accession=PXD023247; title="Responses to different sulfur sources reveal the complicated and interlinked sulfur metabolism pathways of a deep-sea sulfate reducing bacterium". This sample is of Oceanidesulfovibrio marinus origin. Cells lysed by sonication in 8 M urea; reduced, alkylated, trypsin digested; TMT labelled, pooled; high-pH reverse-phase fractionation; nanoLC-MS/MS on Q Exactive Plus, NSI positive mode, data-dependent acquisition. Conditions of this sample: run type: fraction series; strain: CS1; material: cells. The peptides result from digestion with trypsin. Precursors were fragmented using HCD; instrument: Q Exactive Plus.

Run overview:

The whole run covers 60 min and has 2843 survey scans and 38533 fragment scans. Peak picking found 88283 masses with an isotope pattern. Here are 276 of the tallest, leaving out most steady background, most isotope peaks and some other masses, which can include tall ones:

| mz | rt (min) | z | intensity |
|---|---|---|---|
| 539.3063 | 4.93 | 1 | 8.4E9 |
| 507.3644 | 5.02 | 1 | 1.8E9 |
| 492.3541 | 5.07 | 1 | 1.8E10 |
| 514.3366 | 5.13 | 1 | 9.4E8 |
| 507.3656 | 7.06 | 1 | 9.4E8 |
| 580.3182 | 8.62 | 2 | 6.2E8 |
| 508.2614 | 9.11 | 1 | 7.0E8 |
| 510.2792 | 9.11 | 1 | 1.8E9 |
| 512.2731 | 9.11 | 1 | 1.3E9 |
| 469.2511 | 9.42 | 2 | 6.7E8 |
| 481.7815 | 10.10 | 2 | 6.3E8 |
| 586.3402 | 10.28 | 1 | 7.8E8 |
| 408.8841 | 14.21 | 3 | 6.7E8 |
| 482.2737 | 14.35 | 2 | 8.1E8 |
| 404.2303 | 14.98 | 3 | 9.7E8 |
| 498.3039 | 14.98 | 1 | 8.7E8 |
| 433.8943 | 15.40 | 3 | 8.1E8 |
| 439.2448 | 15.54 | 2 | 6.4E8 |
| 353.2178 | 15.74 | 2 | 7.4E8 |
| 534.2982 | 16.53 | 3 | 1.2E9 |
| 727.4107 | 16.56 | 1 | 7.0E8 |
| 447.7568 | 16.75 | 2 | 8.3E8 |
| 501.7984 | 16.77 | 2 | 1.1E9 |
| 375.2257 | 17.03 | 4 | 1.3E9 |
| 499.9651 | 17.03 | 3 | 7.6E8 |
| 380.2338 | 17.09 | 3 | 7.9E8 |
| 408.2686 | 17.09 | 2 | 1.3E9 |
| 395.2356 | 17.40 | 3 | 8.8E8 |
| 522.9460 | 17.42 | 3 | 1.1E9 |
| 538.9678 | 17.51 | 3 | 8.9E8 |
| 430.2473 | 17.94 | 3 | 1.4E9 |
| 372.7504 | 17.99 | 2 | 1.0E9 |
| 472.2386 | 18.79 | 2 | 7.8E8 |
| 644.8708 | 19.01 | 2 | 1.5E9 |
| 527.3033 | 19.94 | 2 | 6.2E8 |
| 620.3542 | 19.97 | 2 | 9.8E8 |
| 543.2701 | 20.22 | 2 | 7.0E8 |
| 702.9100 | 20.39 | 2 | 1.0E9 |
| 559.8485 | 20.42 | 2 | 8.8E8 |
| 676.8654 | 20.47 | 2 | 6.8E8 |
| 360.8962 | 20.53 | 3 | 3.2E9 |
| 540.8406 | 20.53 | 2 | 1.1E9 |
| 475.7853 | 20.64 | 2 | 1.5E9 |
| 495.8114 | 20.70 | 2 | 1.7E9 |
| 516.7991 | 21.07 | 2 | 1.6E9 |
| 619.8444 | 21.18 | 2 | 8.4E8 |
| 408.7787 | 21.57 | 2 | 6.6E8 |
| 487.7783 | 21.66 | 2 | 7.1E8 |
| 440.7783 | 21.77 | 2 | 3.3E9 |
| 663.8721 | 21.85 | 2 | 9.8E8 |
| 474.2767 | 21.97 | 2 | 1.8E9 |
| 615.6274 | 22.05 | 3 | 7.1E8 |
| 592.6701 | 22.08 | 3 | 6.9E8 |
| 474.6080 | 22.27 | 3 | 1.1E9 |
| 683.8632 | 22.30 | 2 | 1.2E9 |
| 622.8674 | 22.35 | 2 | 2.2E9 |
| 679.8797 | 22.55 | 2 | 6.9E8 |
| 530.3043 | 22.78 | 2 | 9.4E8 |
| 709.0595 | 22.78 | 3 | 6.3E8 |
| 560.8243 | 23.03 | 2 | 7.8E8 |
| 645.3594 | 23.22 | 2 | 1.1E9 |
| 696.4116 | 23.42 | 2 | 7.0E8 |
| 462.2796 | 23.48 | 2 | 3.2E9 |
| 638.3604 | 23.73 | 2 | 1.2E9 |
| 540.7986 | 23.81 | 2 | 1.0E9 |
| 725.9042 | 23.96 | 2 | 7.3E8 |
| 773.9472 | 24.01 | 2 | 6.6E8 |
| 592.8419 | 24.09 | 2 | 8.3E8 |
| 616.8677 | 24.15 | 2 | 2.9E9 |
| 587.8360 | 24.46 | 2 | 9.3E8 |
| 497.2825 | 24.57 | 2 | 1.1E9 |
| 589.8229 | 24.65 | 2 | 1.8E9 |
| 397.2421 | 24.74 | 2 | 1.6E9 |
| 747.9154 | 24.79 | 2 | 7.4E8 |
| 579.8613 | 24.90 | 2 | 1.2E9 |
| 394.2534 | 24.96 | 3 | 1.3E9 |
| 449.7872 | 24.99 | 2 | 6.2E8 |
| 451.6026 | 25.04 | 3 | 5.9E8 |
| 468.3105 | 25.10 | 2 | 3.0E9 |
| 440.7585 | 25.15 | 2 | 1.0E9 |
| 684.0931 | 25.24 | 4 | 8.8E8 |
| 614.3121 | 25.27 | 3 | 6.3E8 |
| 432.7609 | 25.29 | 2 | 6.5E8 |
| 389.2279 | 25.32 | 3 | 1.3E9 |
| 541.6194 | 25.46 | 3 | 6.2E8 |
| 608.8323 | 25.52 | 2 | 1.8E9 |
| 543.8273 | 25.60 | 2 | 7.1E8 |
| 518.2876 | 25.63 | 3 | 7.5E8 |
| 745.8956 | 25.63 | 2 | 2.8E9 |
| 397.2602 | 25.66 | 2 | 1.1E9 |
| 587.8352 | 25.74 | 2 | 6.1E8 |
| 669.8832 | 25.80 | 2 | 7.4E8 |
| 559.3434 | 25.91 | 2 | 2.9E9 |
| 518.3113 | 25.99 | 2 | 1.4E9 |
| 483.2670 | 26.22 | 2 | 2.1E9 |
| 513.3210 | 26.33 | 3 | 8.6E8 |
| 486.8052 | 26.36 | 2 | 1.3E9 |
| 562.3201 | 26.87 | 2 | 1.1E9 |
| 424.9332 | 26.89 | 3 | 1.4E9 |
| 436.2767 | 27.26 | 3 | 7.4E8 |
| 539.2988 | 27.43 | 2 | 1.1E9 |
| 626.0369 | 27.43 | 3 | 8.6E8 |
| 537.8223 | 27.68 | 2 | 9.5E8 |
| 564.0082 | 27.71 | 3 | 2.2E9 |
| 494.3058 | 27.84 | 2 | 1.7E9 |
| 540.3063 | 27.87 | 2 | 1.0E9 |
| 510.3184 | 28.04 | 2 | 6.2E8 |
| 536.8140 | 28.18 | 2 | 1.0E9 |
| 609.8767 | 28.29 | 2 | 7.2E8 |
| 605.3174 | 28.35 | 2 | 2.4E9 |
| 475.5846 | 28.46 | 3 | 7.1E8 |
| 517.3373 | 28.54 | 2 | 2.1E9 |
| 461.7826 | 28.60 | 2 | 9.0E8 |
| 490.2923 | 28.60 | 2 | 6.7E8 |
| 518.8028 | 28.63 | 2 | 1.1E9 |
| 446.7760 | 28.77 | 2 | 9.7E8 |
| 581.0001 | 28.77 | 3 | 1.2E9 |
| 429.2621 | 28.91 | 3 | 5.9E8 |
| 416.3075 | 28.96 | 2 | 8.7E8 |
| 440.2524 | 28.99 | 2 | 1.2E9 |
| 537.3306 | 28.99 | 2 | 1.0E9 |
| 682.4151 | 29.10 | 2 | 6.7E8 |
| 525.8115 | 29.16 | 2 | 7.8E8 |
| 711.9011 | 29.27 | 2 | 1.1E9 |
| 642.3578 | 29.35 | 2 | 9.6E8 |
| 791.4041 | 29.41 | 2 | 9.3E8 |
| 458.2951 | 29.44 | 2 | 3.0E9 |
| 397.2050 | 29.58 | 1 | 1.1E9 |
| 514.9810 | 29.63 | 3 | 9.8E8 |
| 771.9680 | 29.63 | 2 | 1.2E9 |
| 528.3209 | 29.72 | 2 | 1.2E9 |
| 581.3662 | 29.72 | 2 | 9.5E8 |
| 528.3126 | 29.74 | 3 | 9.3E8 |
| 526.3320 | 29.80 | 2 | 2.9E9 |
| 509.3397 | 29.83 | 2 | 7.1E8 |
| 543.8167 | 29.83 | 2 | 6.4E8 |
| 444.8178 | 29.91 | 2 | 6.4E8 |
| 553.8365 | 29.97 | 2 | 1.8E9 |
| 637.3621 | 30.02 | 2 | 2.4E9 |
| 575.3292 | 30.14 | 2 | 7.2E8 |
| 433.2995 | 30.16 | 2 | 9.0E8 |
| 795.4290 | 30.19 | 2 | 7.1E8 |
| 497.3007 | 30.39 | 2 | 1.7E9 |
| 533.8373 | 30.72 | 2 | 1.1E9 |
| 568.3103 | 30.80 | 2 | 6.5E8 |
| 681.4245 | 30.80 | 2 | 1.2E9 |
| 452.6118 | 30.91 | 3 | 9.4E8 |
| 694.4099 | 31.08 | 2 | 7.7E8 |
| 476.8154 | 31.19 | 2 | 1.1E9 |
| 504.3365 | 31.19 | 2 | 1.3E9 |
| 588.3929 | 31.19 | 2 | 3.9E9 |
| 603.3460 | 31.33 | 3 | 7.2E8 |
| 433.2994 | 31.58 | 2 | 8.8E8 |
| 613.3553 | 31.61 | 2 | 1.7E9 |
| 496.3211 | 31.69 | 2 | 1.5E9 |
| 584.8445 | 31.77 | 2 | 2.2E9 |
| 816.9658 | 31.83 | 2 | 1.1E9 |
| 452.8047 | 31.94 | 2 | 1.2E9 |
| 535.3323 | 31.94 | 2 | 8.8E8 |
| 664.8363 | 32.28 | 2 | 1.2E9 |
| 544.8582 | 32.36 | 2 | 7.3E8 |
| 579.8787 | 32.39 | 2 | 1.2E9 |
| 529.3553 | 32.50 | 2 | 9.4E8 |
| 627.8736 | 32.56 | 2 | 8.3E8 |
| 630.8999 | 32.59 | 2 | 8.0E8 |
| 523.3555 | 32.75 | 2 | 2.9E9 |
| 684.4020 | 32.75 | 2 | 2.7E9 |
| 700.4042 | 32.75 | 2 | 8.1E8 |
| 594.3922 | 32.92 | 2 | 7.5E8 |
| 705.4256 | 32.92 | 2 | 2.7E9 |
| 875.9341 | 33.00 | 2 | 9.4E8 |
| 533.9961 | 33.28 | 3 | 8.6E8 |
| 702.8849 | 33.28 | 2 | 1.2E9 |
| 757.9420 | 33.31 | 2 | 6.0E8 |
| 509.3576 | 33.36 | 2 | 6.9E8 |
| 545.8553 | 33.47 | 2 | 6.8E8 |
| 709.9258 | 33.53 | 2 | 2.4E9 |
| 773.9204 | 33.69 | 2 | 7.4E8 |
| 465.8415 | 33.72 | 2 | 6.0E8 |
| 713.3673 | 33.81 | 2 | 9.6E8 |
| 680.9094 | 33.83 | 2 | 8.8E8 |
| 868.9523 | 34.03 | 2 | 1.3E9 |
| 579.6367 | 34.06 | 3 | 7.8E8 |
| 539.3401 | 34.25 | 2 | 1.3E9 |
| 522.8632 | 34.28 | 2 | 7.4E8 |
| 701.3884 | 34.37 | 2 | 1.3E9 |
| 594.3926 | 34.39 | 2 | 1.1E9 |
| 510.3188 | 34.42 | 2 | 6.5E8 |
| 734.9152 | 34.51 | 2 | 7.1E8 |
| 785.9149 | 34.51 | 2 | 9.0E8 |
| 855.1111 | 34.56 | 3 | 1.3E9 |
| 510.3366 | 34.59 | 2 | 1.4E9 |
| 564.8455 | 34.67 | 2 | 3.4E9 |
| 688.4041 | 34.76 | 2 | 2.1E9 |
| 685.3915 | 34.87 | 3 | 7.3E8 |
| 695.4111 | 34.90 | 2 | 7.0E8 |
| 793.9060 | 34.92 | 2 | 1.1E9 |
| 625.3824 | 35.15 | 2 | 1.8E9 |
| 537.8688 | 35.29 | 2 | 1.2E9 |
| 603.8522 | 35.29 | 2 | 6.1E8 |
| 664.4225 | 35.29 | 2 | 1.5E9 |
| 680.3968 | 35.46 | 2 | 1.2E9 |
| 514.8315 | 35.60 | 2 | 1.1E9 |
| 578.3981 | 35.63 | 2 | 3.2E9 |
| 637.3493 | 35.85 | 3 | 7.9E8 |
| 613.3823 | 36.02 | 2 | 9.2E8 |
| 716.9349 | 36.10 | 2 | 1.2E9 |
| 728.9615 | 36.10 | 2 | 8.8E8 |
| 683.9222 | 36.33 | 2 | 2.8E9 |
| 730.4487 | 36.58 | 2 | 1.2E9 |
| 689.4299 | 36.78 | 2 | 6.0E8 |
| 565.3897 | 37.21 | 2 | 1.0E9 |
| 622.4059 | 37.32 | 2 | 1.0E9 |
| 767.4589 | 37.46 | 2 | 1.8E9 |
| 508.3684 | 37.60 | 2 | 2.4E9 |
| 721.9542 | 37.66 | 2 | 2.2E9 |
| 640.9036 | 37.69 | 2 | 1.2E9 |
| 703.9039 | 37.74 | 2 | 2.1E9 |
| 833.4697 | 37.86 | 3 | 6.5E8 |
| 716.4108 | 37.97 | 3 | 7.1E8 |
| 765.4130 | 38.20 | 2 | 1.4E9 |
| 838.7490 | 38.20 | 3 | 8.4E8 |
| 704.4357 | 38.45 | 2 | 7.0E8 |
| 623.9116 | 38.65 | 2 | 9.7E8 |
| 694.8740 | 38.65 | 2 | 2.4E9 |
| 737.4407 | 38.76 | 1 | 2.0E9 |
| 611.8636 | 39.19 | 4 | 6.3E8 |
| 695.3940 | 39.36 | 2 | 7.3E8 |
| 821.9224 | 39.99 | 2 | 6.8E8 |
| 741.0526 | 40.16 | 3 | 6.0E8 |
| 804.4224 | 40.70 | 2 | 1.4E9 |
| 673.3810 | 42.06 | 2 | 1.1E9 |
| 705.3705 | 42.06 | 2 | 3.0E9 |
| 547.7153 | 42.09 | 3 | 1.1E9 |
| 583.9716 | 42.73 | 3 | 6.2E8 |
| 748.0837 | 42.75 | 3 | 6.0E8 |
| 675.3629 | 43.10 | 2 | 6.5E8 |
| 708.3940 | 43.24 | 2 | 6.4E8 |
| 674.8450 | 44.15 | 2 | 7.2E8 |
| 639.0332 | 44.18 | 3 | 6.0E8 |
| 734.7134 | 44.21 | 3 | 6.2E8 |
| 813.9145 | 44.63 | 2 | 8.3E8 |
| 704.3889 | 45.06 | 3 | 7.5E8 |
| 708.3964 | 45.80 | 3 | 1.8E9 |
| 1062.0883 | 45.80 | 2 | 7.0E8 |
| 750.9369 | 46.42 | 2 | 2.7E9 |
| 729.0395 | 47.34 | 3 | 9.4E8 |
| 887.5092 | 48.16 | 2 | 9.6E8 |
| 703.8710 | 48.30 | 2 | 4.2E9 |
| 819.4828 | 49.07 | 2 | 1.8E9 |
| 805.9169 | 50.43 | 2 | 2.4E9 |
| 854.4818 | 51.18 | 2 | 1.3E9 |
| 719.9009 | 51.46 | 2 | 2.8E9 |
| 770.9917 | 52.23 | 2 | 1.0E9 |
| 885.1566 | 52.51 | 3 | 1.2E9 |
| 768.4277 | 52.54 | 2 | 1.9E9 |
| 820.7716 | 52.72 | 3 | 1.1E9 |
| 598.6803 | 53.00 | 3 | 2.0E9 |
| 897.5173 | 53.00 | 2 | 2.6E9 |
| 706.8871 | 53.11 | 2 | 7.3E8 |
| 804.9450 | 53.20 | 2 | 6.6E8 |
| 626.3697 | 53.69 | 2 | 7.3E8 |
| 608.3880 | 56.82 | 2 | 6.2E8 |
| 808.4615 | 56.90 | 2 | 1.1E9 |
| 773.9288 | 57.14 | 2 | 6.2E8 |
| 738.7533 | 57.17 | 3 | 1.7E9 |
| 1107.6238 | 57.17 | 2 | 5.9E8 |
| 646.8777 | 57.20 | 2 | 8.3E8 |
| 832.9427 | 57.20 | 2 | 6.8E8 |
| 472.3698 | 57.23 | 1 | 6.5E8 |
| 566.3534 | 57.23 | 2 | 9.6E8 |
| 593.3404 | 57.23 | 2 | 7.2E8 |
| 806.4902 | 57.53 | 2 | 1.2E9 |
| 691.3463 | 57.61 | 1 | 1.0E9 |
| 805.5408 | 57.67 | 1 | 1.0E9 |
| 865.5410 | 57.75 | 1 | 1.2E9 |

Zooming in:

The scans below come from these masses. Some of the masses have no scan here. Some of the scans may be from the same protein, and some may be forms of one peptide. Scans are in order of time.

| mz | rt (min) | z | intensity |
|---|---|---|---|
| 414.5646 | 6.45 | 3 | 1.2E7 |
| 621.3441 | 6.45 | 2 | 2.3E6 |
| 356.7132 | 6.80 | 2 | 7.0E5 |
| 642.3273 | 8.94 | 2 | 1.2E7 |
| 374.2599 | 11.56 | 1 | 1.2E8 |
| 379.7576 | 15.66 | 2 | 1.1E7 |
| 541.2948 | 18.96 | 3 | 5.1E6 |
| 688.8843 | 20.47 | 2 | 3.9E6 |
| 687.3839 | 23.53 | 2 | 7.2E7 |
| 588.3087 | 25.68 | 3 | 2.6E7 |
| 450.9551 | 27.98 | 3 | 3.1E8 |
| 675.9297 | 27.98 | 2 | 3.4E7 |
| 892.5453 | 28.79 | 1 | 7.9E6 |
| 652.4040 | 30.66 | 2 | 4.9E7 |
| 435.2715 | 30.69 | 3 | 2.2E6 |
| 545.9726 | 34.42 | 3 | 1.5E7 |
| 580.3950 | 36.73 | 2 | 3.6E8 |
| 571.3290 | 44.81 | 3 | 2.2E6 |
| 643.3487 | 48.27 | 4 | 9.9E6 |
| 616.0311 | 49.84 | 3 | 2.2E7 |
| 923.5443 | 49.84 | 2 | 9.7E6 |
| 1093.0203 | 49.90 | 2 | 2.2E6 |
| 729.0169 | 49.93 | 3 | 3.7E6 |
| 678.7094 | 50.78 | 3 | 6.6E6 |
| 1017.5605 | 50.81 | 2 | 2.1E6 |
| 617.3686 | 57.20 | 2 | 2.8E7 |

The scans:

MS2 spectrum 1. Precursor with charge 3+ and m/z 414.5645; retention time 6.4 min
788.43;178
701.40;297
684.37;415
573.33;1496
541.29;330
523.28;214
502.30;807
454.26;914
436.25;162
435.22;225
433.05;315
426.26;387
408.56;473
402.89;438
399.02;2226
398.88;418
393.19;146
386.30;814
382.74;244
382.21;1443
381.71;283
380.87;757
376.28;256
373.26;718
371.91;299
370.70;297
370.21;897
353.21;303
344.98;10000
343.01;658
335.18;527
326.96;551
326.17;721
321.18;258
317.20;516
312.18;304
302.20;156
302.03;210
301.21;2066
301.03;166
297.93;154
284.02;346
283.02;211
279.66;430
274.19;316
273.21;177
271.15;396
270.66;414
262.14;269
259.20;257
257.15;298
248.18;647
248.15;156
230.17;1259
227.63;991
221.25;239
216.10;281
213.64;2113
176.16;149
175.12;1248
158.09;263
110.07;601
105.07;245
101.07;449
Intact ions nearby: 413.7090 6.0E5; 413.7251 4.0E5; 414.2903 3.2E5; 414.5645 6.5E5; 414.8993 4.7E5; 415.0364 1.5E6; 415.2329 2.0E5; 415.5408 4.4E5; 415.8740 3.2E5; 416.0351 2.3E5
Candidate: (tmt)-SHSQAEVVR
Certainty: near certain, 99%
From: Amino acid dehydrogenase (E8L03_17190, A0ABX6NIS7)
Explained peaks: y5 573.33, tag ion 230.17, y1 175.12, b2++ 227.63, b2 454.26, y4 502.30, b4-H2O++ 326.17, y3 373.26, imm H 110.07, b4++ 335.18, b1 317.20, parent-H2O+++ 408.56, imm Q 101.07, y6-NH3 684.37, b3++ 271.15, a2 426.26, b3 541.29, y2 274.19, b5++ 370.70, y6 701.40, b3-H2O++ 262.14, y1-NH3 158.09, b6++ 435.22, b3-H2O 523.28, y7 788.43, b2-H2O 436.25

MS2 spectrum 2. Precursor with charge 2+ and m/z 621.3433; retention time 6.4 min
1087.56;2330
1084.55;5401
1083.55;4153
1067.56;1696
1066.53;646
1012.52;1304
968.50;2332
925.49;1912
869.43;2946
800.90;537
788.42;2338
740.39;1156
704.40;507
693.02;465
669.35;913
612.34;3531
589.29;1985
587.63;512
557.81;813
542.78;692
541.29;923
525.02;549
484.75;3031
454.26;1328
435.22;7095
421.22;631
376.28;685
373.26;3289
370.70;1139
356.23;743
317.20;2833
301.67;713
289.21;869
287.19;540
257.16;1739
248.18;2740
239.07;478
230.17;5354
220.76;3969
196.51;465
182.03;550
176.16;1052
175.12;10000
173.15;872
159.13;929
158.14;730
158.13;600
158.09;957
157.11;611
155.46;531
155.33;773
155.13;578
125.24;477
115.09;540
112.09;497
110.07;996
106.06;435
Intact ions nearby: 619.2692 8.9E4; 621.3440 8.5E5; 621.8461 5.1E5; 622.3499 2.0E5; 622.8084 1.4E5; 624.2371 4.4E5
The same neutral mass as scan 1, in a different charge state and at about the same time. Recurring here: that scan's b1, b2, b3, b5++, b6++, y1, y3 and y7.
Candidate: (tmt)-SHSQAEVVR
Certainty: near certain, 99%
From: Amino acid dehydrogenase (E8L03_17190, A0ABX6NIS7)
Explained peaks: y1 175.12, b6++ 435.22, tag ion 230.17, parent-H2O++ 612.34, y3 373.26, b7++ 484.75, b6 869.43, b1 317.20, y7 788.42, b7 968.50, y8 925.49, y2-NH3 257.16, b8 1067.56, b2 454.26, b5 740.39, b5++ 370.70, imm H 110.07, y1-NH3 158.09, b3 541.29, b4 669.35, a1 289.21, y3-NH3 356.23, y1-H2O 157.11, imm R-NH3 112.09

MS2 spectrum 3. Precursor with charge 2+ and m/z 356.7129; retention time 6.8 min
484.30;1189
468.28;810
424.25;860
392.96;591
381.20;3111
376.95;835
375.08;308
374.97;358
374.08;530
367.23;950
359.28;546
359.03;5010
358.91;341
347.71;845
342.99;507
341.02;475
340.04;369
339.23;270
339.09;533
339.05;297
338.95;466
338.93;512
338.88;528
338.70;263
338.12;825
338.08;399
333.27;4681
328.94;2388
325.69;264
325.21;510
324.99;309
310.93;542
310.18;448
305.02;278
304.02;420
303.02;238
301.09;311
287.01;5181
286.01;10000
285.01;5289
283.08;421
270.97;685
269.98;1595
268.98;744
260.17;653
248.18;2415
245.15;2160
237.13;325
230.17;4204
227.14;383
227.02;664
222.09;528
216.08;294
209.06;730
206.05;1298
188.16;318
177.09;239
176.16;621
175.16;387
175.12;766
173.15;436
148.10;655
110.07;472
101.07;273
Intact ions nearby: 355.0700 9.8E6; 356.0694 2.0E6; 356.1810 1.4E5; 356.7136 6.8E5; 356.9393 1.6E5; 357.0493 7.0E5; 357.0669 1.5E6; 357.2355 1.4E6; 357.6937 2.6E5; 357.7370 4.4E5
Candidate: no confident match

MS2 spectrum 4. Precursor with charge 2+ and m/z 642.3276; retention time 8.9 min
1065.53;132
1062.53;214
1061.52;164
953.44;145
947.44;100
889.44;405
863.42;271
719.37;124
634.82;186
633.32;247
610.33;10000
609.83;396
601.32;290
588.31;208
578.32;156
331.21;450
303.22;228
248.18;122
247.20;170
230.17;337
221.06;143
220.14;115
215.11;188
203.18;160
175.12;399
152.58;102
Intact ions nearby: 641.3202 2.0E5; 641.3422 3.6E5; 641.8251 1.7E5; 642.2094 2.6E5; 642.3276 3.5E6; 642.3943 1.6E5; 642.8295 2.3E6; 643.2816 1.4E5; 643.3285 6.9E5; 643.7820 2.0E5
Candidate: (tmt)-TM(ox)SATSEVGR
Certainty: very likely, 90%
From: HAMP domain-containing protein (E8L03_02695, A0ABX6NCJ1)
Explained peaks: parent-CH4SO++ 610.33, y3 331.21, y9-CH4SO 889.44, y1 175.12, tag ion 230.17, parent-H2O++ 633.32, a1 303.22, y2-NH3 215.11, b7 953.44, y7 719.37

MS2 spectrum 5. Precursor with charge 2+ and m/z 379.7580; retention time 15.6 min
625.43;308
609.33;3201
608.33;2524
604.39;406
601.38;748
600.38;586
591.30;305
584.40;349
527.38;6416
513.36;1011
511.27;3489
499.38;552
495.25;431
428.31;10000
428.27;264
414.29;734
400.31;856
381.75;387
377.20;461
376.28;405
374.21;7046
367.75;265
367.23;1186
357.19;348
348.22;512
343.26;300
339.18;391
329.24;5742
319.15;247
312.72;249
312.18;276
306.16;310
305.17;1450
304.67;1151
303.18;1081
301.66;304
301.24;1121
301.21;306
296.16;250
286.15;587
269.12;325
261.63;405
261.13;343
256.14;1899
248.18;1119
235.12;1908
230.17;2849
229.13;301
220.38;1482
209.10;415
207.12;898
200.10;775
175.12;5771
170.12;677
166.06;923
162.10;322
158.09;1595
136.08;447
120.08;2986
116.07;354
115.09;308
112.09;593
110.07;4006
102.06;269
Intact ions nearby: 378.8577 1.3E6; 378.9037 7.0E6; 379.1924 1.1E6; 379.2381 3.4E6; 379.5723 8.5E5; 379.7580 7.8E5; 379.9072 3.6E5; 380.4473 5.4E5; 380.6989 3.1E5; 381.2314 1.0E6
Candidate: unknown

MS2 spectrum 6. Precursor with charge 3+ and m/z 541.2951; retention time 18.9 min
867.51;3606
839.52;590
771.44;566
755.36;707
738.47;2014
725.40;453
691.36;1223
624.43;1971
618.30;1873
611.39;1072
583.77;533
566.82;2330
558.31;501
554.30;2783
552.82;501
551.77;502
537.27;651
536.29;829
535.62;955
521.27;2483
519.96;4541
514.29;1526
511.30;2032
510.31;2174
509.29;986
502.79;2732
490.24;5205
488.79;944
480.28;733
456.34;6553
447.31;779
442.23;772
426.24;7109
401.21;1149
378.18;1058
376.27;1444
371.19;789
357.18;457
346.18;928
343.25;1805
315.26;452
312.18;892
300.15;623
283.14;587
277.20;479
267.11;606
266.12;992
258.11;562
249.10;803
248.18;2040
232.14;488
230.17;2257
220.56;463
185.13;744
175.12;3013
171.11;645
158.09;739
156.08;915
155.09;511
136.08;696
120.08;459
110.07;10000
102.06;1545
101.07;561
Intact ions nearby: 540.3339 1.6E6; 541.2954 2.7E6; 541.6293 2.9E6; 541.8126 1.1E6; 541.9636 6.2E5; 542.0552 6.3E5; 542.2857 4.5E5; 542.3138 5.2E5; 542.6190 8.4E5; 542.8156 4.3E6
Candidate: (tmt)-LIPANEHQPM(ox)AR
Certainty: near certain, 98%
From: 4Fe-4S ferredoxin (E8L03_12235, A0ABX6NM54)
Explained peaks: imm H 110.07, y4-CH4SO 426.24, b2 456.34, y4 490.24, parent-CH4SO+++ 519.96, b6 867.51, y1 175.12, y5-CH4SO 554.30, b7++ 502.79, b8++ 566.82, tag ion 230.17, b5 738.47, b4 624.43, y5 618.30, b1 343.25, imm E 102.06, y6-CH4SO 691.36, y6++ 378.18, int HQ 266.12, parent-NH3+++ 535.62, y6-CH4SO++ 346.18, int EH-H2O 249.10, y1-NH3 158.09, y6 755.36, int EH 267.11, a6 839.52, int PAN 283.14, imm Q 101.07, y10++ 583.77, y10-CH4SO++ 551.77, b8-NH3++ 558.31, a1 315.26

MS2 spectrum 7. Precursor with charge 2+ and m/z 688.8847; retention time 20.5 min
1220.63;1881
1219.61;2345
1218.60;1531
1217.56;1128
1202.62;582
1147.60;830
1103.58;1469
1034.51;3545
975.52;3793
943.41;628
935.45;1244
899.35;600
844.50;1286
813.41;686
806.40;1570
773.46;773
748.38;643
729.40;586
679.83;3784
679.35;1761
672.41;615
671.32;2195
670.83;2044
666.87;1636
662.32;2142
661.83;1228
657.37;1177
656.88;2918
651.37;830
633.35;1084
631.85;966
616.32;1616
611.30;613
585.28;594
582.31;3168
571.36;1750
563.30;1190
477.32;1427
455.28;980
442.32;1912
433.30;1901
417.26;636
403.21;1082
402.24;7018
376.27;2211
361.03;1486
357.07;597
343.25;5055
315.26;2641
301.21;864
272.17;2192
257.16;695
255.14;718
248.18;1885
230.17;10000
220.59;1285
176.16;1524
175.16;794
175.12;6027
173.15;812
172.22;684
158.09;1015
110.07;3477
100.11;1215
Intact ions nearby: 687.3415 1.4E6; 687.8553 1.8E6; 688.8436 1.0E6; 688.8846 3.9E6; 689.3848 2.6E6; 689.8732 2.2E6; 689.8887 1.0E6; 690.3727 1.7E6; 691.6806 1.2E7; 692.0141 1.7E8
Candidate: (tmt)-IVETTSDQVR
Certainty: near certain, 99%
From: HAMP domain-containing protein (E8L03_02695, A0ABX6NCJ1)
Explained peaks: tag ion 230.17, y3 402.24, y1 175.12, b1 343.25, b7 975.52, y9 1034.51, a1 315.26, b2 442.32, b3 571.36, y7 806.40, b8 1103.58, y8 935.45, y1-NH3 158.09, b5 773.46, y2-NH3 257.16, b4 672.41

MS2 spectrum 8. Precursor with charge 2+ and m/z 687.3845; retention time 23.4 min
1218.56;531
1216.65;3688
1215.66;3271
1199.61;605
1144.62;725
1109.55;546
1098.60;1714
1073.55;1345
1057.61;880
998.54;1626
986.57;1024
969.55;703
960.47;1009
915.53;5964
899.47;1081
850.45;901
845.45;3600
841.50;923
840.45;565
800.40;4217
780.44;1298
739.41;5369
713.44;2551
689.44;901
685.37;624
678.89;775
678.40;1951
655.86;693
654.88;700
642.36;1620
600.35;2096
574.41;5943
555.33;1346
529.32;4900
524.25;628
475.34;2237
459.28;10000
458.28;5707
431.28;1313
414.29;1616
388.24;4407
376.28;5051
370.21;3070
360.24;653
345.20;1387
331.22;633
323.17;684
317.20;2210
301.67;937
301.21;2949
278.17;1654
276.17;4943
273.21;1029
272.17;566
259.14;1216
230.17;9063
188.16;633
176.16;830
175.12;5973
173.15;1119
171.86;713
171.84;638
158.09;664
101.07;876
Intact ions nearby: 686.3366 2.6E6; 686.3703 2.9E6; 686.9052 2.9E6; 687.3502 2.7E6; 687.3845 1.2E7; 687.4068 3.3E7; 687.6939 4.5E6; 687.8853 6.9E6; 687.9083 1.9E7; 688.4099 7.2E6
Candidate: (tmt)-AIDAIQQETR
Certainty: near certain, 99%
From: HAMP domain-containing protein (E8L03_02695, A0ABX6NCJ1)
Explained peaks: tag ion 230.17, y1 175.12, y2 276.17, b3 529.32, y7 845.45, int IQQ 370.21, b1 301.21, b5 713.44, b4 600.35, b8 1098.60, b2 414.29, y9 1073.55, y2-NH3 259.14, a1 273.21, y8 960.47, b6 841.50, imm Q 101.07, b7 969.55, y1-NH3 158.09
Likely interfering peptide: (tmt)-SAAPEDVVK(tmt) (2+), giving y1 376.28, b2 388.24, b3 459.28, y2 475.34, y3 574.41, b5 685.37, y4 689.44, b6 800.40, b7 899.47, y6 915.53, y7 986.57, b8 998.54, y8 1057.61

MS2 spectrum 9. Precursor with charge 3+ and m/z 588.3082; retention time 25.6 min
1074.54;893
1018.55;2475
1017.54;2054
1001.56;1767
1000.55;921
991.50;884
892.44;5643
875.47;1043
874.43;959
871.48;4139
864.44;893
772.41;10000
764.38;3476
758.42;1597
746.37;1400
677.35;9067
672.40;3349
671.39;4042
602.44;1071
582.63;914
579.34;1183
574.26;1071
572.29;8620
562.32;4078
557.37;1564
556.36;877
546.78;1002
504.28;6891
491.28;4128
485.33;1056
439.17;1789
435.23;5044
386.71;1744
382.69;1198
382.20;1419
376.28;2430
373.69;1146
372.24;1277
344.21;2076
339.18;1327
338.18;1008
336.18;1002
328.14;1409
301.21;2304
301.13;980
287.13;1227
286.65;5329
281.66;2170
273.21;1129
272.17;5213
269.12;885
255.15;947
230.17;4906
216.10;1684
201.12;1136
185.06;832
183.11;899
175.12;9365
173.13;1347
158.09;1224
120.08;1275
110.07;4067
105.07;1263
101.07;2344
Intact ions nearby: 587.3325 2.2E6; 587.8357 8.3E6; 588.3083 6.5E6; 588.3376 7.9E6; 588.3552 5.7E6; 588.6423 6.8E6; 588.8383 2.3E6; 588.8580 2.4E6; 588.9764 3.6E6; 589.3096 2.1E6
Candidate: (tmt)-NFADSQVTVHYPR
Certainty: near certain, 99%
From: 4Fe-4S dicluster domain-containing protein (DQK91_03465, A0A6P1ZMU3)
Explained peaks: y6 772.41, y1 175.12, b4 677.35, y4 572.29, b6 892.44, y4++ 286.65, y2 272.17, y3 435.23, tag ion 230.17, y7 871.48, b2 491.28, b3 562.32, imm H 110.07, b5 764.38, imm Q 101.07, b1 344.21, y6++ 386.71, int SQ 216.10, b11++ 746.37, int VT-CO 173.13, imm F 120.08, y1-NH3 158.09, int VT 201.12, int TVH 338.18, y5++ 336.18, int HY 301.13, y2-NH3 255.15, parent-NH3+++ 582.63, int VT-H2O 183.11, a6 864.44, b8-H2O 1074.54, b7 991.50
Likely interfering peptide: (tmt)-AALADSLER (2+), giving b2 372.24, b3 485.33, y4 504.28, b4 556.36, b5 671.39, b6 758.42, b8 1000.55

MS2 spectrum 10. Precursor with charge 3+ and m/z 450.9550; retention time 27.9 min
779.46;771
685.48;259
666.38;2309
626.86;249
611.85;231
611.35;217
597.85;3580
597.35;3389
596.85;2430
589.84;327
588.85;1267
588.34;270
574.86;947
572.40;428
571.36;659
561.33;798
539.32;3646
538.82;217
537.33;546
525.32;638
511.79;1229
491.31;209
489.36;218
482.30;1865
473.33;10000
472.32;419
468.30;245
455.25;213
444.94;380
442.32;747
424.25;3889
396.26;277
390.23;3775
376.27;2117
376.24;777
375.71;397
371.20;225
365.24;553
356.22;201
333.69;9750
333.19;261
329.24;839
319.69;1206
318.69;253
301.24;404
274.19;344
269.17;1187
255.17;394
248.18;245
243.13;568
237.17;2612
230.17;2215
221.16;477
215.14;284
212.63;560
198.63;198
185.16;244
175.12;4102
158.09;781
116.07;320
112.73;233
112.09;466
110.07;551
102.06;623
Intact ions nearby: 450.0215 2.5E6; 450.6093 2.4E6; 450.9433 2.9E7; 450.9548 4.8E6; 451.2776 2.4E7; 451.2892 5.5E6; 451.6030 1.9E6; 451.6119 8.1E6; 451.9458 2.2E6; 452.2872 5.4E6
Candidate: (tmt)-GHIELVPK(tmt)
Certainty: near certain, 98%
From: 4Fe-4S dicluster domain-containing protein (DQK91_03465, A0A6P1ZMU3)
Explained peaks: y2 473.33, b4++ 333.69, b2 424.25, b5++ 390.23, y2++ 237.17, b4 666.38, tag ion 230.17, y1 376.27, b3++ 269.17, b5 779.46, imm E 102.06, int IE 243.13, b2++ 212.63, imm H 110.07, b3 537.33, y3 572.40, int IE-CO 215.14, a2 396.26, y4 685.48, int IEL 356.22

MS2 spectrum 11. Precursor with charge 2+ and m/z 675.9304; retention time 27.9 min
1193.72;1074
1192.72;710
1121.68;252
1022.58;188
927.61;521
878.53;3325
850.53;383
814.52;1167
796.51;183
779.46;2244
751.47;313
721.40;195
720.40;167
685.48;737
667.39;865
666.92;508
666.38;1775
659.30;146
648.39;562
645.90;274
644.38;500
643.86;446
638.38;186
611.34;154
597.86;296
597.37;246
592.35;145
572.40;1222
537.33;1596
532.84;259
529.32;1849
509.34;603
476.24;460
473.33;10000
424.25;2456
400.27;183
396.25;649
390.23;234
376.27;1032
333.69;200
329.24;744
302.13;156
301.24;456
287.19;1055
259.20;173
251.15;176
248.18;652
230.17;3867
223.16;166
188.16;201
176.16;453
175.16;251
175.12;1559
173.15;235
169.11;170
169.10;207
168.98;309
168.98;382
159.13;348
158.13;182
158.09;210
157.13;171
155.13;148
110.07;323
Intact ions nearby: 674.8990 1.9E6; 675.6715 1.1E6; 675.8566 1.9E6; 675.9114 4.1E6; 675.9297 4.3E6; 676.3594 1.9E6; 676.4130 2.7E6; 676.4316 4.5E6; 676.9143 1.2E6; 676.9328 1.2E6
Same neutral mass as scan 10, in a different charge state and at about the same time. Shared peaks include scan 10's b4, b4++, b5, b5++, y1, y2, y3 and y4.
Candidate: (tmt)-GHIELVPK(tmt)
Certainty: near certain, 99%
From: 4Fe-4S dicluster domain-containing protein (DQK91_03465, A0A6P1ZMU3)
Explained peaks: y2 473.33, tag ion 230.17, b6 878.53, b2 424.25, b5 779.46, b4 666.38, b3 537.33, y3 572.40, y5 814.52, b1 287.19, y1 376.27, y4 685.48, a2 396.25, a3 509.34, y6 927.61, parent-H2O++ 666.92, a6 850.53, imm H 110.07, a5 751.47, y7++ 532.84, b5++ 390.23, b4++ 333.69, a4 638.38, y5-H2O 796.51, int HI 251.15, a1 259.20, int HI-CO 223.16

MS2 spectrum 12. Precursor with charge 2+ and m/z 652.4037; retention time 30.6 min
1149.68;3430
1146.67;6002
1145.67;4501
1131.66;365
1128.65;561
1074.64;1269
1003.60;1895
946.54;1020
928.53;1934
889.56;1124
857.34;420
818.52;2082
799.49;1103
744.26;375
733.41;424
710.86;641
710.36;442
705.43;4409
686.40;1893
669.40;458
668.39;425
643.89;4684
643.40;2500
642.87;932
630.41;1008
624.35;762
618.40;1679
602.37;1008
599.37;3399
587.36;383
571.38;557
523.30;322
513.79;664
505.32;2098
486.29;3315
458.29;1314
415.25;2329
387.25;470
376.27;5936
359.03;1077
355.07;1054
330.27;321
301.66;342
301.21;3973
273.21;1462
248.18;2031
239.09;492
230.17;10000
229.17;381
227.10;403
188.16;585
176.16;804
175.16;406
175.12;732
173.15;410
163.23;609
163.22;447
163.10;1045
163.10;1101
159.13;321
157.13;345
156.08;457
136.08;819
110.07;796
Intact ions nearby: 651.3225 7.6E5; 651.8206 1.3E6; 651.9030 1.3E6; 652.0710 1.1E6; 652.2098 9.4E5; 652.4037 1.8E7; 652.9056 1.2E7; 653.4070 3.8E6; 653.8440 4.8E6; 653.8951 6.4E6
Candidate: (tmt)-ANALSLEK(tmt)
Certainty: near certain, 99%
From: HAMP domain-containing protein (E8L03_02695, A0ABX6NCJ1)
Explained peaks: tag ion 230.17, y1 376.27, parent-NH3++ 643.89, y4 705.43, b1 301.21, b4 599.37, b3 486.29, parent-H2O++ 643.40, b2 415.25, y2 505.32, y5 818.52, b7 928.53, y7 1003.60, b5 686.40, y3 618.40, a1 273.21, a3 458.29, y6 889.56, b6 799.49, a4 571.38, a2 387.25, b5-H2O 668.39

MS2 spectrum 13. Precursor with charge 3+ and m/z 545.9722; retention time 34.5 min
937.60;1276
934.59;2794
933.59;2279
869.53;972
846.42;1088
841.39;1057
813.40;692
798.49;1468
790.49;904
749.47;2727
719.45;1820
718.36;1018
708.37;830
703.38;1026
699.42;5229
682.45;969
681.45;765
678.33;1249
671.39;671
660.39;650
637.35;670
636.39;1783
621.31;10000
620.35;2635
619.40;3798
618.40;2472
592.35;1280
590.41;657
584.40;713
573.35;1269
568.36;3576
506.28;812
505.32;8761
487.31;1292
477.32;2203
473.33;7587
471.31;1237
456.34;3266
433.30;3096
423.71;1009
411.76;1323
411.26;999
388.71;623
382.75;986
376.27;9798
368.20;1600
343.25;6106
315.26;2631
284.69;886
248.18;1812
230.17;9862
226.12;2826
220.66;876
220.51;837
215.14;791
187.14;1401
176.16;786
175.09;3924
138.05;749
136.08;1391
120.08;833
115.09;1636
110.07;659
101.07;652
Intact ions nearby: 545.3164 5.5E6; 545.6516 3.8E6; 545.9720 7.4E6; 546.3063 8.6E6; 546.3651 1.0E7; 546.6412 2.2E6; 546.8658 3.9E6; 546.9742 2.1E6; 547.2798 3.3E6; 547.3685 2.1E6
Candidate: (tmt)-FEDPQATLEK(tmt)
Certainty: near certain, 99%
From: 4Fe-4S ferredoxin (E8L03_12235, A0ABX6NM54)
Explained peaks: b3 621.31, tag ion 230.17, y1 376.27, y2 505.32, y3 618.40, y4 719.45, y2-H2O 487.31, b5 846.42, b4 718.36, y5 790.49, imm F 120.08, b2 506.28, imm Q 101.07

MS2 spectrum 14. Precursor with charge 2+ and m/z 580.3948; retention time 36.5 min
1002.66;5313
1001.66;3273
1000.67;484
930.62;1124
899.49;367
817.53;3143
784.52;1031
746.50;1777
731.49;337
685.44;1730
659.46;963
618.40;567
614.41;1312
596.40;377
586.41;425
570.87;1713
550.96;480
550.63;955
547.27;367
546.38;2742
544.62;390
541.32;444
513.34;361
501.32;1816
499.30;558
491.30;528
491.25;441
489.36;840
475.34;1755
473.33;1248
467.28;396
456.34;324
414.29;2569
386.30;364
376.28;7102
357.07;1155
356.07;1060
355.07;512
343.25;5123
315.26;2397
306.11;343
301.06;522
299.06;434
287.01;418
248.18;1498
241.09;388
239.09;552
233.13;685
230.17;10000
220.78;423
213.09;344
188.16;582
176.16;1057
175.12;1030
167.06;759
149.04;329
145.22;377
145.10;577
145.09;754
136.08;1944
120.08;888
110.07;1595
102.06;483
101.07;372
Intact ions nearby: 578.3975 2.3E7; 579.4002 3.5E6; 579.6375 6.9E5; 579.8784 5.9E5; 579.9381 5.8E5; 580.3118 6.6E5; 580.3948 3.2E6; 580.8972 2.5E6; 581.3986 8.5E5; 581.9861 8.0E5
Candidate: (tmt)-LASIAVK(tmt)
Certainty: likely, 65%
Close rivals: (tmt)-LASLAVK(tmt) (long shot, 30%)
The I/L forms fit the peaks equally well.
From: Transmembrane protein (Alph_Pro_TM) (E8L03_12550, A0ABX6NHS3)
Explained peaks (top candidate): tag ion 230.17, y1 376.28, b1 343.25, y6 817.53, y3 546.38, b2 414.29, a1 315.26, b3 501.32, y5 746.50, y2 475.34, b5 685.44, b4 614.41, a3 473.33, y4 659.46, a4 586.41, b4-H2O 596.40, a2 386.30

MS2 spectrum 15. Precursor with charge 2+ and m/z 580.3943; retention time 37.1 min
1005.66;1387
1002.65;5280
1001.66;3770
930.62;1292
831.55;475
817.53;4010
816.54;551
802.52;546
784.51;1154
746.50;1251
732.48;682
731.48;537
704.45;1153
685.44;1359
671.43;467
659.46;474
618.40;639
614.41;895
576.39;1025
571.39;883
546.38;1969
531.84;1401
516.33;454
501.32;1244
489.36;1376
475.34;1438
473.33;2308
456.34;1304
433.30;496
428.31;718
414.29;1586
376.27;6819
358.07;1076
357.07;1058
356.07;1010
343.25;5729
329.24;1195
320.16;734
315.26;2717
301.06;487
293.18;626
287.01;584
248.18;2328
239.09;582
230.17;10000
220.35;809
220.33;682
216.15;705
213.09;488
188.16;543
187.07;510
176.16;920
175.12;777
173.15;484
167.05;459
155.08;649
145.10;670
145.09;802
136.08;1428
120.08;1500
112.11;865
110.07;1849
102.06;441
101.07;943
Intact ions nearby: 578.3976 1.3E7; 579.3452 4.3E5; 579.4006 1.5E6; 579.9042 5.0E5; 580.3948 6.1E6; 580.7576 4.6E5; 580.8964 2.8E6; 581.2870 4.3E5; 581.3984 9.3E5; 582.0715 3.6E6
Candidate: (tmt)-LASIAVK(tmt)
Certainty: likely, 65%
Close rivals: (tmt)-LASLAVK(tmt) (long shot, 30%)
The I/L forms fit the peaks equally well.
From: Transmembrane protein (Alph_Pro_TM) (E8L03_12550, A0ABX6NHS3)
Explained peaks (top candidate): tag ion 230.17, y1 376.27, b1 343.25, y6 817.53, a1 315.26, a3 473.33, y3 546.38, b2 414.29, y2 475.34, b5 685.44, y5 746.50, b3 501.32, b6 784.51, b4 614.41, parent-H2O++ 571.39, y4 659.46

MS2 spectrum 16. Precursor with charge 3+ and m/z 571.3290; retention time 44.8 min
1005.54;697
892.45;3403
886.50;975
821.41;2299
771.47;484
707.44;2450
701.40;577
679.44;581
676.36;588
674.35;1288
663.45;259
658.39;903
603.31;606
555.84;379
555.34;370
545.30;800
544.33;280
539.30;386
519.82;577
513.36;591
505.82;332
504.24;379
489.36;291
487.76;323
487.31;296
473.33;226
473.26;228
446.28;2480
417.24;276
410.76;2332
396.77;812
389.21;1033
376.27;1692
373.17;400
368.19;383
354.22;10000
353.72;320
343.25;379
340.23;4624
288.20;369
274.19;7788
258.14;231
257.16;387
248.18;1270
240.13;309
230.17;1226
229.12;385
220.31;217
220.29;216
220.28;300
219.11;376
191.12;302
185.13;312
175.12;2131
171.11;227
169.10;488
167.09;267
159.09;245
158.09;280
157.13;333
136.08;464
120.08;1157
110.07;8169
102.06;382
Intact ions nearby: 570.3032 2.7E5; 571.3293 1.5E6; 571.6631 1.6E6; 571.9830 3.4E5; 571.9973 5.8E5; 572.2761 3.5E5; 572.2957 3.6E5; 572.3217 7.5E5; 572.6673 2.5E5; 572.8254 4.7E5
Candidate: (tmt)-IGLGHIAFAVDDVR
Certainty: near certain, 99%
From: VOC family protein (E8L03_13295, A0ABX6NJM4)
Explained peaks: b5++ 354.22, imm H 110.07, y2 274.19, y8 892.45, b7++ 446.28, b5 707.44, b6++ 410.76, y7 821.41, y1 175.12, y6 674.35, tag ion 230.17, imm F 120.08, y3 389.21, y9 1005.54, y5 603.31, b3 513.36, y13-H2O++ 676.36, a5 679.44, b8++ 519.82, y2-NH3 257.16, b1 343.25, b9++ isotope 555.84, y4 504.24, int AF 219.11, b9++ 555.34, int IA-CO 157.13, int IA 185.13, int AF-CO 191.12, y1-NH3 158.09, int GL 171.11

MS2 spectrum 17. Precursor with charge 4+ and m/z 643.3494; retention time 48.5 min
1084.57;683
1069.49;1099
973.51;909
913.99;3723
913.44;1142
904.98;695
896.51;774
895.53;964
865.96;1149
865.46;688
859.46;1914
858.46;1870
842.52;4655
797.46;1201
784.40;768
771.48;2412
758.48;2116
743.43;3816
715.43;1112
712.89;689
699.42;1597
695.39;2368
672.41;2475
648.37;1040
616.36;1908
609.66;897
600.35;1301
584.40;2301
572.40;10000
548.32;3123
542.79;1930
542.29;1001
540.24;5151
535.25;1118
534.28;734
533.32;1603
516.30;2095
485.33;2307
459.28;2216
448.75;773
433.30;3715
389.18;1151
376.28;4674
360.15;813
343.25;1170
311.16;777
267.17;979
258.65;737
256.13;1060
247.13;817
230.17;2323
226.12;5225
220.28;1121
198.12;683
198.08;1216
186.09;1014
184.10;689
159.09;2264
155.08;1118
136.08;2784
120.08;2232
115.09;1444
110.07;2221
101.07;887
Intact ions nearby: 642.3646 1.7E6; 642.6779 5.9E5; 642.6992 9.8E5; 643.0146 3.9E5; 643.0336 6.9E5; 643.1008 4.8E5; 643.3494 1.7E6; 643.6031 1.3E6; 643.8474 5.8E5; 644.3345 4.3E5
Candidate: (tmt)-TGAGQVPGTFESALEHWPVK(tmt) isolated at M+1
Certainty: very likely, 90%
From: 4Fe-4S ferredoxin (E8L03_12235, A0ABX6NM54)
Explained peaks: y3 572.40, y1 376.28, b6 743.43, y14++ 913.99, tag ion 230.17, imm W 159.09, imm F 120.08, imm H 110.07, b3 459.28, y4 758.48, b4 516.30, y13++ isotope 865.96, a6 715.43, int PGT 256.13, y9++ 648.37, int GAG 186.09, y5 895.53, y14+++ 609.66, imm Q 101.07, y14-H2O++ 904.98, y10++ 712.89, y13++ 865.46

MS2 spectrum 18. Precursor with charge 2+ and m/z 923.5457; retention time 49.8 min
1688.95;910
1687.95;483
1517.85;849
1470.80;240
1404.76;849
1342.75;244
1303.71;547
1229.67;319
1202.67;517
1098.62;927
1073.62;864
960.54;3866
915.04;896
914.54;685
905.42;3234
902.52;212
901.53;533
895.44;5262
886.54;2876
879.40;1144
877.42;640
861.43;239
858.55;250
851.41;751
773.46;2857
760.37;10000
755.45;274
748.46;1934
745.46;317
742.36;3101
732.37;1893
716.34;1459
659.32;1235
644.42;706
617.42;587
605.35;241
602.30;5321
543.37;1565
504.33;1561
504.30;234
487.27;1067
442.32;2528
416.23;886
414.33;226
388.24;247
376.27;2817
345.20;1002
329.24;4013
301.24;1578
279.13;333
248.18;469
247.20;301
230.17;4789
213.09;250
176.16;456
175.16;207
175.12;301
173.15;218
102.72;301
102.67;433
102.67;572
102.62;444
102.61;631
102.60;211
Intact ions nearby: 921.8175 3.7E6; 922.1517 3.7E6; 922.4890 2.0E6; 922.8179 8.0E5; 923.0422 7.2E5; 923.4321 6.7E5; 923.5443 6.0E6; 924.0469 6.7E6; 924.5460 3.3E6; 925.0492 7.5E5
Candidate: (tmt)-VLTTELPDMIQK(tmt)
Certainty: near certain, 99%
From: HAMP domain-containing protein (E8L03_02695, A0ABX6NCJ1)
Explained peaks: tag ion 230.17, b1 329.24, y6 960.54, b6 886.54, b5 773.46, y1 376.27, b2 442.32, y4 748.46, a1 301.24, b3 543.37, y2 504.33, b8 1098.62, parent-H2O++ isotope 915.04, y7 1073.62, y10 1404.76, y11 1517.85, b4 644.42, parent-H2O++ 914.54, y3 617.42, y9 1303.71, y8 1202.67, b9 1229.67, a5 745.46, b5-H2O 755.45, int PD 213.09, a6 858.55, b10 1342.75, b11 1470.80, a2 414.33

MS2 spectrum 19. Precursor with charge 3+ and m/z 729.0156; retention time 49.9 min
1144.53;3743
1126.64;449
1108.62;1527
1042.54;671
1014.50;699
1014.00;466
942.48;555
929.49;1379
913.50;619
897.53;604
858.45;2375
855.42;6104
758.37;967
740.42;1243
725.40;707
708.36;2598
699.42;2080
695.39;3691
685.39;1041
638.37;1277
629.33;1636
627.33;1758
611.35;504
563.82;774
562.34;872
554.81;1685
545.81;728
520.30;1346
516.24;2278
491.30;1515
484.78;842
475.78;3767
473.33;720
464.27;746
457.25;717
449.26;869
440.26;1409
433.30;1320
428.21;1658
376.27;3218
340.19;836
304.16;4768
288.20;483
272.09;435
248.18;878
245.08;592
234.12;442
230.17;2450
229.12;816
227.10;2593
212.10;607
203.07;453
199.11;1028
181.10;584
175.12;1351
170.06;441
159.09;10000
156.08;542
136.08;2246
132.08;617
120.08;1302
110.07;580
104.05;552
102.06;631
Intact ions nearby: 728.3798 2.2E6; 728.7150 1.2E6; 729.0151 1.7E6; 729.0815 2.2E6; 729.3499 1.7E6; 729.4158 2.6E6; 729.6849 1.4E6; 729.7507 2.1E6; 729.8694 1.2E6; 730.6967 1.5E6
Candidate: (tmt)-SFYLDSSDWPELPDER
Certainty: near certain, 99%
From: Ribosomal RNA small subunit methyltransferase E (E8L03_03935, A0ABX6NDI3)
Explained peaks: imm W 159.09, y7 855.42, y2 304.16, b8 1144.53, int PE 227.10, tag ion 230.17, y4 516.24, imm Y 136.08, b3 627.33, y7++ 428.21, y5 629.33, y1 175.12, imm F 120.08, b4 740.42, int PE-CO 199.11, y6 758.37, int PEL 340.19, int LD 229.12, b2 464.27, imm E 102.06, int DE 245.08, b6 942.48, int DS 203.07

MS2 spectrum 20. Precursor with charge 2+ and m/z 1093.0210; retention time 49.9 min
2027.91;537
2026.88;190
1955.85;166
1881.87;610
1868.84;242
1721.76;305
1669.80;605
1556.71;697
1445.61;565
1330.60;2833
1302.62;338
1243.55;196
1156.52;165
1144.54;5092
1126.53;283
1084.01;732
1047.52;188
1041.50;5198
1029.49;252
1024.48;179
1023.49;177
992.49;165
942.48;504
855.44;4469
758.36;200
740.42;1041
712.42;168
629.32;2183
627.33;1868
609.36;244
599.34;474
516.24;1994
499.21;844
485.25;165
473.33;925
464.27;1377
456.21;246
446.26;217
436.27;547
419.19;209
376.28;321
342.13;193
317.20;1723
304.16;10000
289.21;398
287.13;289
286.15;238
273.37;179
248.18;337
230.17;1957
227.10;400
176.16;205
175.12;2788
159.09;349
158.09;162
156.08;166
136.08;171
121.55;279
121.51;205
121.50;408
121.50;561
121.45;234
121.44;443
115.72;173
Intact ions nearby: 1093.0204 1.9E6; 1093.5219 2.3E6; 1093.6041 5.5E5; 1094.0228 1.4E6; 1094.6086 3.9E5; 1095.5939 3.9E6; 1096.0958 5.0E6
The same neutral mass as scan 19, in a different charge state and at about the same time. Shared peaks include that scan's b4, b6, b8, y1, y2, y4, y5 and y6.
Candidate: (tmt)-SFYLDSSDWPELPDER
Certainty: near certain, 99%
From: Ribosomal RNA small subunit methyltransferase E (E8L03_03935, A0ABX6NDI3)
Explained peaks: y2 304.16, y8 1041.50, b8 1144.54, b5 855.44, b9 1330.60, y1 175.12, y5 629.32, y4 516.24, tag ion 230.17, b3 627.33, b1 317.20, b2 464.27, b4 740.42, y4-NH3 499.21, parent-H2O++ 1084.01, b11 1556.71, b14 1881.87, b12 1669.80, y12 1445.61, a2 436.27, b6 942.48, a3 599.34, int PE 227.10, a1 289.21, imm W 159.09, a9 1302.62, y14 1721.76, y2-NH3 287.13, b8-H2O 1126.53, y15 1868.84, y2-H2O 286.15, b2-H2O 446.26, y3 419.19, y6 758.36, y10 1243.55, int PDE 342.13, y8-NH3 1024.48, y8-H2O 1023.49, imm Y 136.08, a4 712.42, y9 1156.52, y1-NH3 158.09

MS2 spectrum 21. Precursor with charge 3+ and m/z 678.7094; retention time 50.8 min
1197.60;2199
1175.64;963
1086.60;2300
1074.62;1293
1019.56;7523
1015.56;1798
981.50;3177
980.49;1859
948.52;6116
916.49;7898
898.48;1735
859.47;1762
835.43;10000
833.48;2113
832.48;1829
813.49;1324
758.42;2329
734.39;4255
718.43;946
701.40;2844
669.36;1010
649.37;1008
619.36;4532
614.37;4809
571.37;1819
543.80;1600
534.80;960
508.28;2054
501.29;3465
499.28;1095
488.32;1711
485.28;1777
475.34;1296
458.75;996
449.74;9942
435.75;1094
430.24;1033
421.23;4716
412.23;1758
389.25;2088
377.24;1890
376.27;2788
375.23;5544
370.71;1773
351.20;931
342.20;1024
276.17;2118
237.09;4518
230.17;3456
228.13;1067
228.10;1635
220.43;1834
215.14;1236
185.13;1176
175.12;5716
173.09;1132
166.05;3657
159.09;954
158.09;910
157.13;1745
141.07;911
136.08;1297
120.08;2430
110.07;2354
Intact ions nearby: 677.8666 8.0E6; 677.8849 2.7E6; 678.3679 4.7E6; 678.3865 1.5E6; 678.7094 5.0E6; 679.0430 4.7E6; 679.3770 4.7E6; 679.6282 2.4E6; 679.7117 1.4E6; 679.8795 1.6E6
Candidate: (tmt)-AAELSGTGVAITDMVLTR
Certainty: near certain, 99%
From: 4Fe-4S ferredoxin (E8L03_12235, A0ABX6NM54)
Explained peaks: y7 835.43, b8 916.49, y9 1019.56, y8 948.52, y1 175.12, b4 614.37, y5 619.36, y6 734.39, b3 501.29, tag ion 230.17, b5 701.40, b6 758.42, b10 1086.60, y2 276.17, y3 389.25, b9 1015.56, b7 859.47, int AI-CO 157.13, b8-H2O 898.48, y4 488.32, int IT 215.14, int AI 185.13, int GVA 228.13, y11 1175.64, y1-NH3 158.09

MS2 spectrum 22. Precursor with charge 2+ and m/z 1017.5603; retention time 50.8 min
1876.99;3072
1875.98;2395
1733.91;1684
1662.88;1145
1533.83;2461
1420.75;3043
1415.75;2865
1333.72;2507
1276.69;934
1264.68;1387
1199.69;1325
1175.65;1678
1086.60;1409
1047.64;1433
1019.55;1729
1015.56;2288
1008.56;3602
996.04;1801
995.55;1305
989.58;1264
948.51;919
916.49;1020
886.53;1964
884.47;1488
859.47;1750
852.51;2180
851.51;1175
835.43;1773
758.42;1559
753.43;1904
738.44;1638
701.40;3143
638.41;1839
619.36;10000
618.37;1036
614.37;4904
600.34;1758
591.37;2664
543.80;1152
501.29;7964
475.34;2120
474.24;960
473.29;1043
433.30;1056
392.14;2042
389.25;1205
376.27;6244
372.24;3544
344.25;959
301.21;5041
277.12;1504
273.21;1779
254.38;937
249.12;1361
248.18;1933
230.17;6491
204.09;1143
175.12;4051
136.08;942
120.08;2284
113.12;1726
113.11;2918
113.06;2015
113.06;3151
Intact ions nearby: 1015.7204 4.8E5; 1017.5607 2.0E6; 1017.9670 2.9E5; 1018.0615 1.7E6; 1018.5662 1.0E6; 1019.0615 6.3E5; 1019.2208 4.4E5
Same neutral mass as scan 21, in a different charge state and at about the same time. Shared peaks include that scan's b10, y1, y3, y5, y7, y8, y9 and y11.
Candidate: (tmt)-AAELSGTGVAITDMVLTR
Certainty: near certain, 99%
From: 4Fe-4S ferredoxin (E8L03_12235, A0ABX6NM54)
Explained peaks: y5 619.36, b3 501.29, tag ion 230.17, b1 301.21, b4 614.37, y1 175.12, parent-H2O++ 1008.56, b2 372.24, b5 701.40, y14 1420.75, b13 1415.75, y13 1333.72, y15 1533.83, b9 1015.56, a1 273.21, y7 835.43, b7 859.47, y9 1019.55, y17 1733.91, y11 1175.65, b6 758.42, b10 1086.60, b11 1199.69, y3 389.25, y16 1662.88, a3 473.29, b8 916.49, a2 344.25, y12 1276.69, y8 948.51

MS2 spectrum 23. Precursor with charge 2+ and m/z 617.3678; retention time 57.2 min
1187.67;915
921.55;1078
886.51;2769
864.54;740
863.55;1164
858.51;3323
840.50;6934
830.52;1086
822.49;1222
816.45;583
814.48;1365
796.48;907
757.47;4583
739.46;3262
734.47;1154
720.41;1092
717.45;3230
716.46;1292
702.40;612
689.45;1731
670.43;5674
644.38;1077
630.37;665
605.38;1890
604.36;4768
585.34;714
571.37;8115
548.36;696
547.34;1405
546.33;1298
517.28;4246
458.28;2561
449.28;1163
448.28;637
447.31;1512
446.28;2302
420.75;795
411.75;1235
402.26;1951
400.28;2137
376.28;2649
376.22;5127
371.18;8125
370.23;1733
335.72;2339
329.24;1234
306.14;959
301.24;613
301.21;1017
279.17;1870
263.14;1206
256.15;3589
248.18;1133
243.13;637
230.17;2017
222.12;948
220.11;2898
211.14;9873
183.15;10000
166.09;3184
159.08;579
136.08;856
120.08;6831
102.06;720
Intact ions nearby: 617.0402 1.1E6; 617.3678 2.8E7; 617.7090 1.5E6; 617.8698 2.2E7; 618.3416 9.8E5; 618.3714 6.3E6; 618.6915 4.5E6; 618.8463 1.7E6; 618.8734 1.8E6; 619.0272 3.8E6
Candidate: (tmt)-VELVSTPLF
Certainty: near certain, 99%
From: Transmembrane protein (Alph_Pro_TM) (E8L03_12550, A0ABX6NHS3)
Explained peaks: b3 571.37, b6-H2O 840.50, imm F 120.08, b4 670.43, y3 376.22, b5 757.47, b6 858.51, b5-H2O 739.46, y1 166.09, b2 458.28, tag ion 230.17, y2 279.17, b1 329.24, a6 830.52, imm E 102.06, a1 301.24

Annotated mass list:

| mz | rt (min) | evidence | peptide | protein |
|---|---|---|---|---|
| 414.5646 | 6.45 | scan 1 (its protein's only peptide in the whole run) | (tmt)-SHSQAEVVR | Amino acid dehydrogenase (A0ABX6NIS7) (rests on one peptide) |
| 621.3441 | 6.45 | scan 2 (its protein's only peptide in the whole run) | (tmt)-SHSQAEVVR | Amino acid dehydrogenase (A0ABX6NIS7) (rests on one peptide) |
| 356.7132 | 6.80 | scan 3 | not assigned | - |
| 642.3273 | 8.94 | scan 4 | (tmt)-TM(ox)SATSEVGR | HAMP domain-containing protein (A0ABX6NCJ1) |
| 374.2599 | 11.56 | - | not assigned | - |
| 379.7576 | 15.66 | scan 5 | not assigned | - |
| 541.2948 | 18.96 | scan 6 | (tmt)-LIPANEHQPM(ox)AR | 4Fe-4S ferredoxin (A0ABX6NM54) |
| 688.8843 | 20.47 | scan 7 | (tmt)-IVETTSDQVR | HAMP domain-containing protein (A0ABX6NCJ1) |
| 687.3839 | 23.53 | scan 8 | (tmt)-AIDAIQQETR | HAMP domain-containing protein (A0ABX6NCJ1) |
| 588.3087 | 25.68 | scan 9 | (tmt)-NFADSQVTVHYPR | 4Fe-4S dicluster domain-containing protein (A0A6P1ZMU3) |
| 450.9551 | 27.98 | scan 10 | (tmt)-GHIELVPK(tmt) | 4Fe-4S dicluster domain-containing protein (A0A6P1ZMU3) |
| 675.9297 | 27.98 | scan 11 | (tmt)-GHIELVPK(tmt) | 4Fe-4S dicluster domain-containing protein (A0A6P1ZMU3) |
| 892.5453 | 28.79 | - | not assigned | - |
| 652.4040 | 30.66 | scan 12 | (tmt)-ANALSLEK(tmt) | HAMP domain-containing protein (A0ABX6NCJ1) |
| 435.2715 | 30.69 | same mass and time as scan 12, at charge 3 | (tmt)-ANALSLEK(tmt) | HAMP domain-containing protein (A0ABX6NCJ1) |
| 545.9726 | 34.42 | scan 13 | (tmt)-FEDPQATLEK(tmt) | 4Fe-4S ferredoxin (A0ABX6NM54) |
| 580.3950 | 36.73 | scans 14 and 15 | (tmt)-LASIAVK(tmt) (I or L uncertain) | Transmembrane protein (Alph_Pro_TM) (A0ABX6NHS3) |
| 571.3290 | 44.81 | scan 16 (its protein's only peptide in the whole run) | (tmt)-IGLGHIAFAVDDVR | VOC family protein (A0ABX6NJM4) (rests on one peptide) |
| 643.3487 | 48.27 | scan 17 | (tmt)-TGAGQVPGTFESALEHWPVK(tmt) isolated at M+1 | 4Fe-4S ferredoxin (A0ABX6NM54) |
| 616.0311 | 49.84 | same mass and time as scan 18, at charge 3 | (tmt)-VLTTELPDMIQK(tmt) | HAMP domain-containing protein (A0ABX6NCJ1) |
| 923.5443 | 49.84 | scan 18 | (tmt)-VLTTELPDMIQK(tmt) | HAMP domain-containing protein (A0ABX6NCJ1) |
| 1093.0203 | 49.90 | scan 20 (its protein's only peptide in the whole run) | (tmt)-SFYLDSSDWPELPDER | Ribosomal RNA small subunit methyltransferase E (A0ABX6NDI3) (rests on one peptide) |
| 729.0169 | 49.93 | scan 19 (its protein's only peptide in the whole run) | (tmt)-SFYLDSSDWPELPDER | Ribosomal RNA small subunit methyltransferase E (A0ABX6NDI3) (rests on one peptide) |
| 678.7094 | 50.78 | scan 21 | (tmt)-AAELSGTGVAITDMVLTR | 4Fe-4S ferredoxin (A0ABX6NM54) |
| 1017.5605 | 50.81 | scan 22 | (tmt)-AAELSGTGVAITDMVLTR | 4Fe-4S ferredoxin (A0ABX6NM54) |
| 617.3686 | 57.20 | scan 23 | (tmt)-VELVSTPLF | Transmembrane protein (Alph_Pro_TM) (A0ABX6NHS3) |

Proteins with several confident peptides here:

- Scans 4, 7, 8, 12 and 18: 5 peptides of HAMP domain-containing protein (E8L03_02695, A0ABX6NCJ1). These scans cover residues 40-47, 269-280, 610-629 and 662-671 of its 732 residues.
- Scans 6, 13, 17, 21 and 22: 4 peptides of 4Fe-4S ferredoxin (E8L03_12235, A0ABX6NM54). These scans cover residues 120-139, 187-196, 229-246 and 250-261 of its 269 residues.
- Scans 9, 10 and 11: 2 peptides of 4Fe-4S dicluster domain-containing protein (DQK91_03465, A0A6P1ZMU3). These scans cover residues 42-54 and 67-74 of its 198 residues.
- Scans 14, 15 and 23: 2 peptides of Transmembrane protein (Alph_Pro_TM) (E8L03_12550, A0ABX6NHS3). These scans cover residues 186-192 and 206-214 of its 252 residues.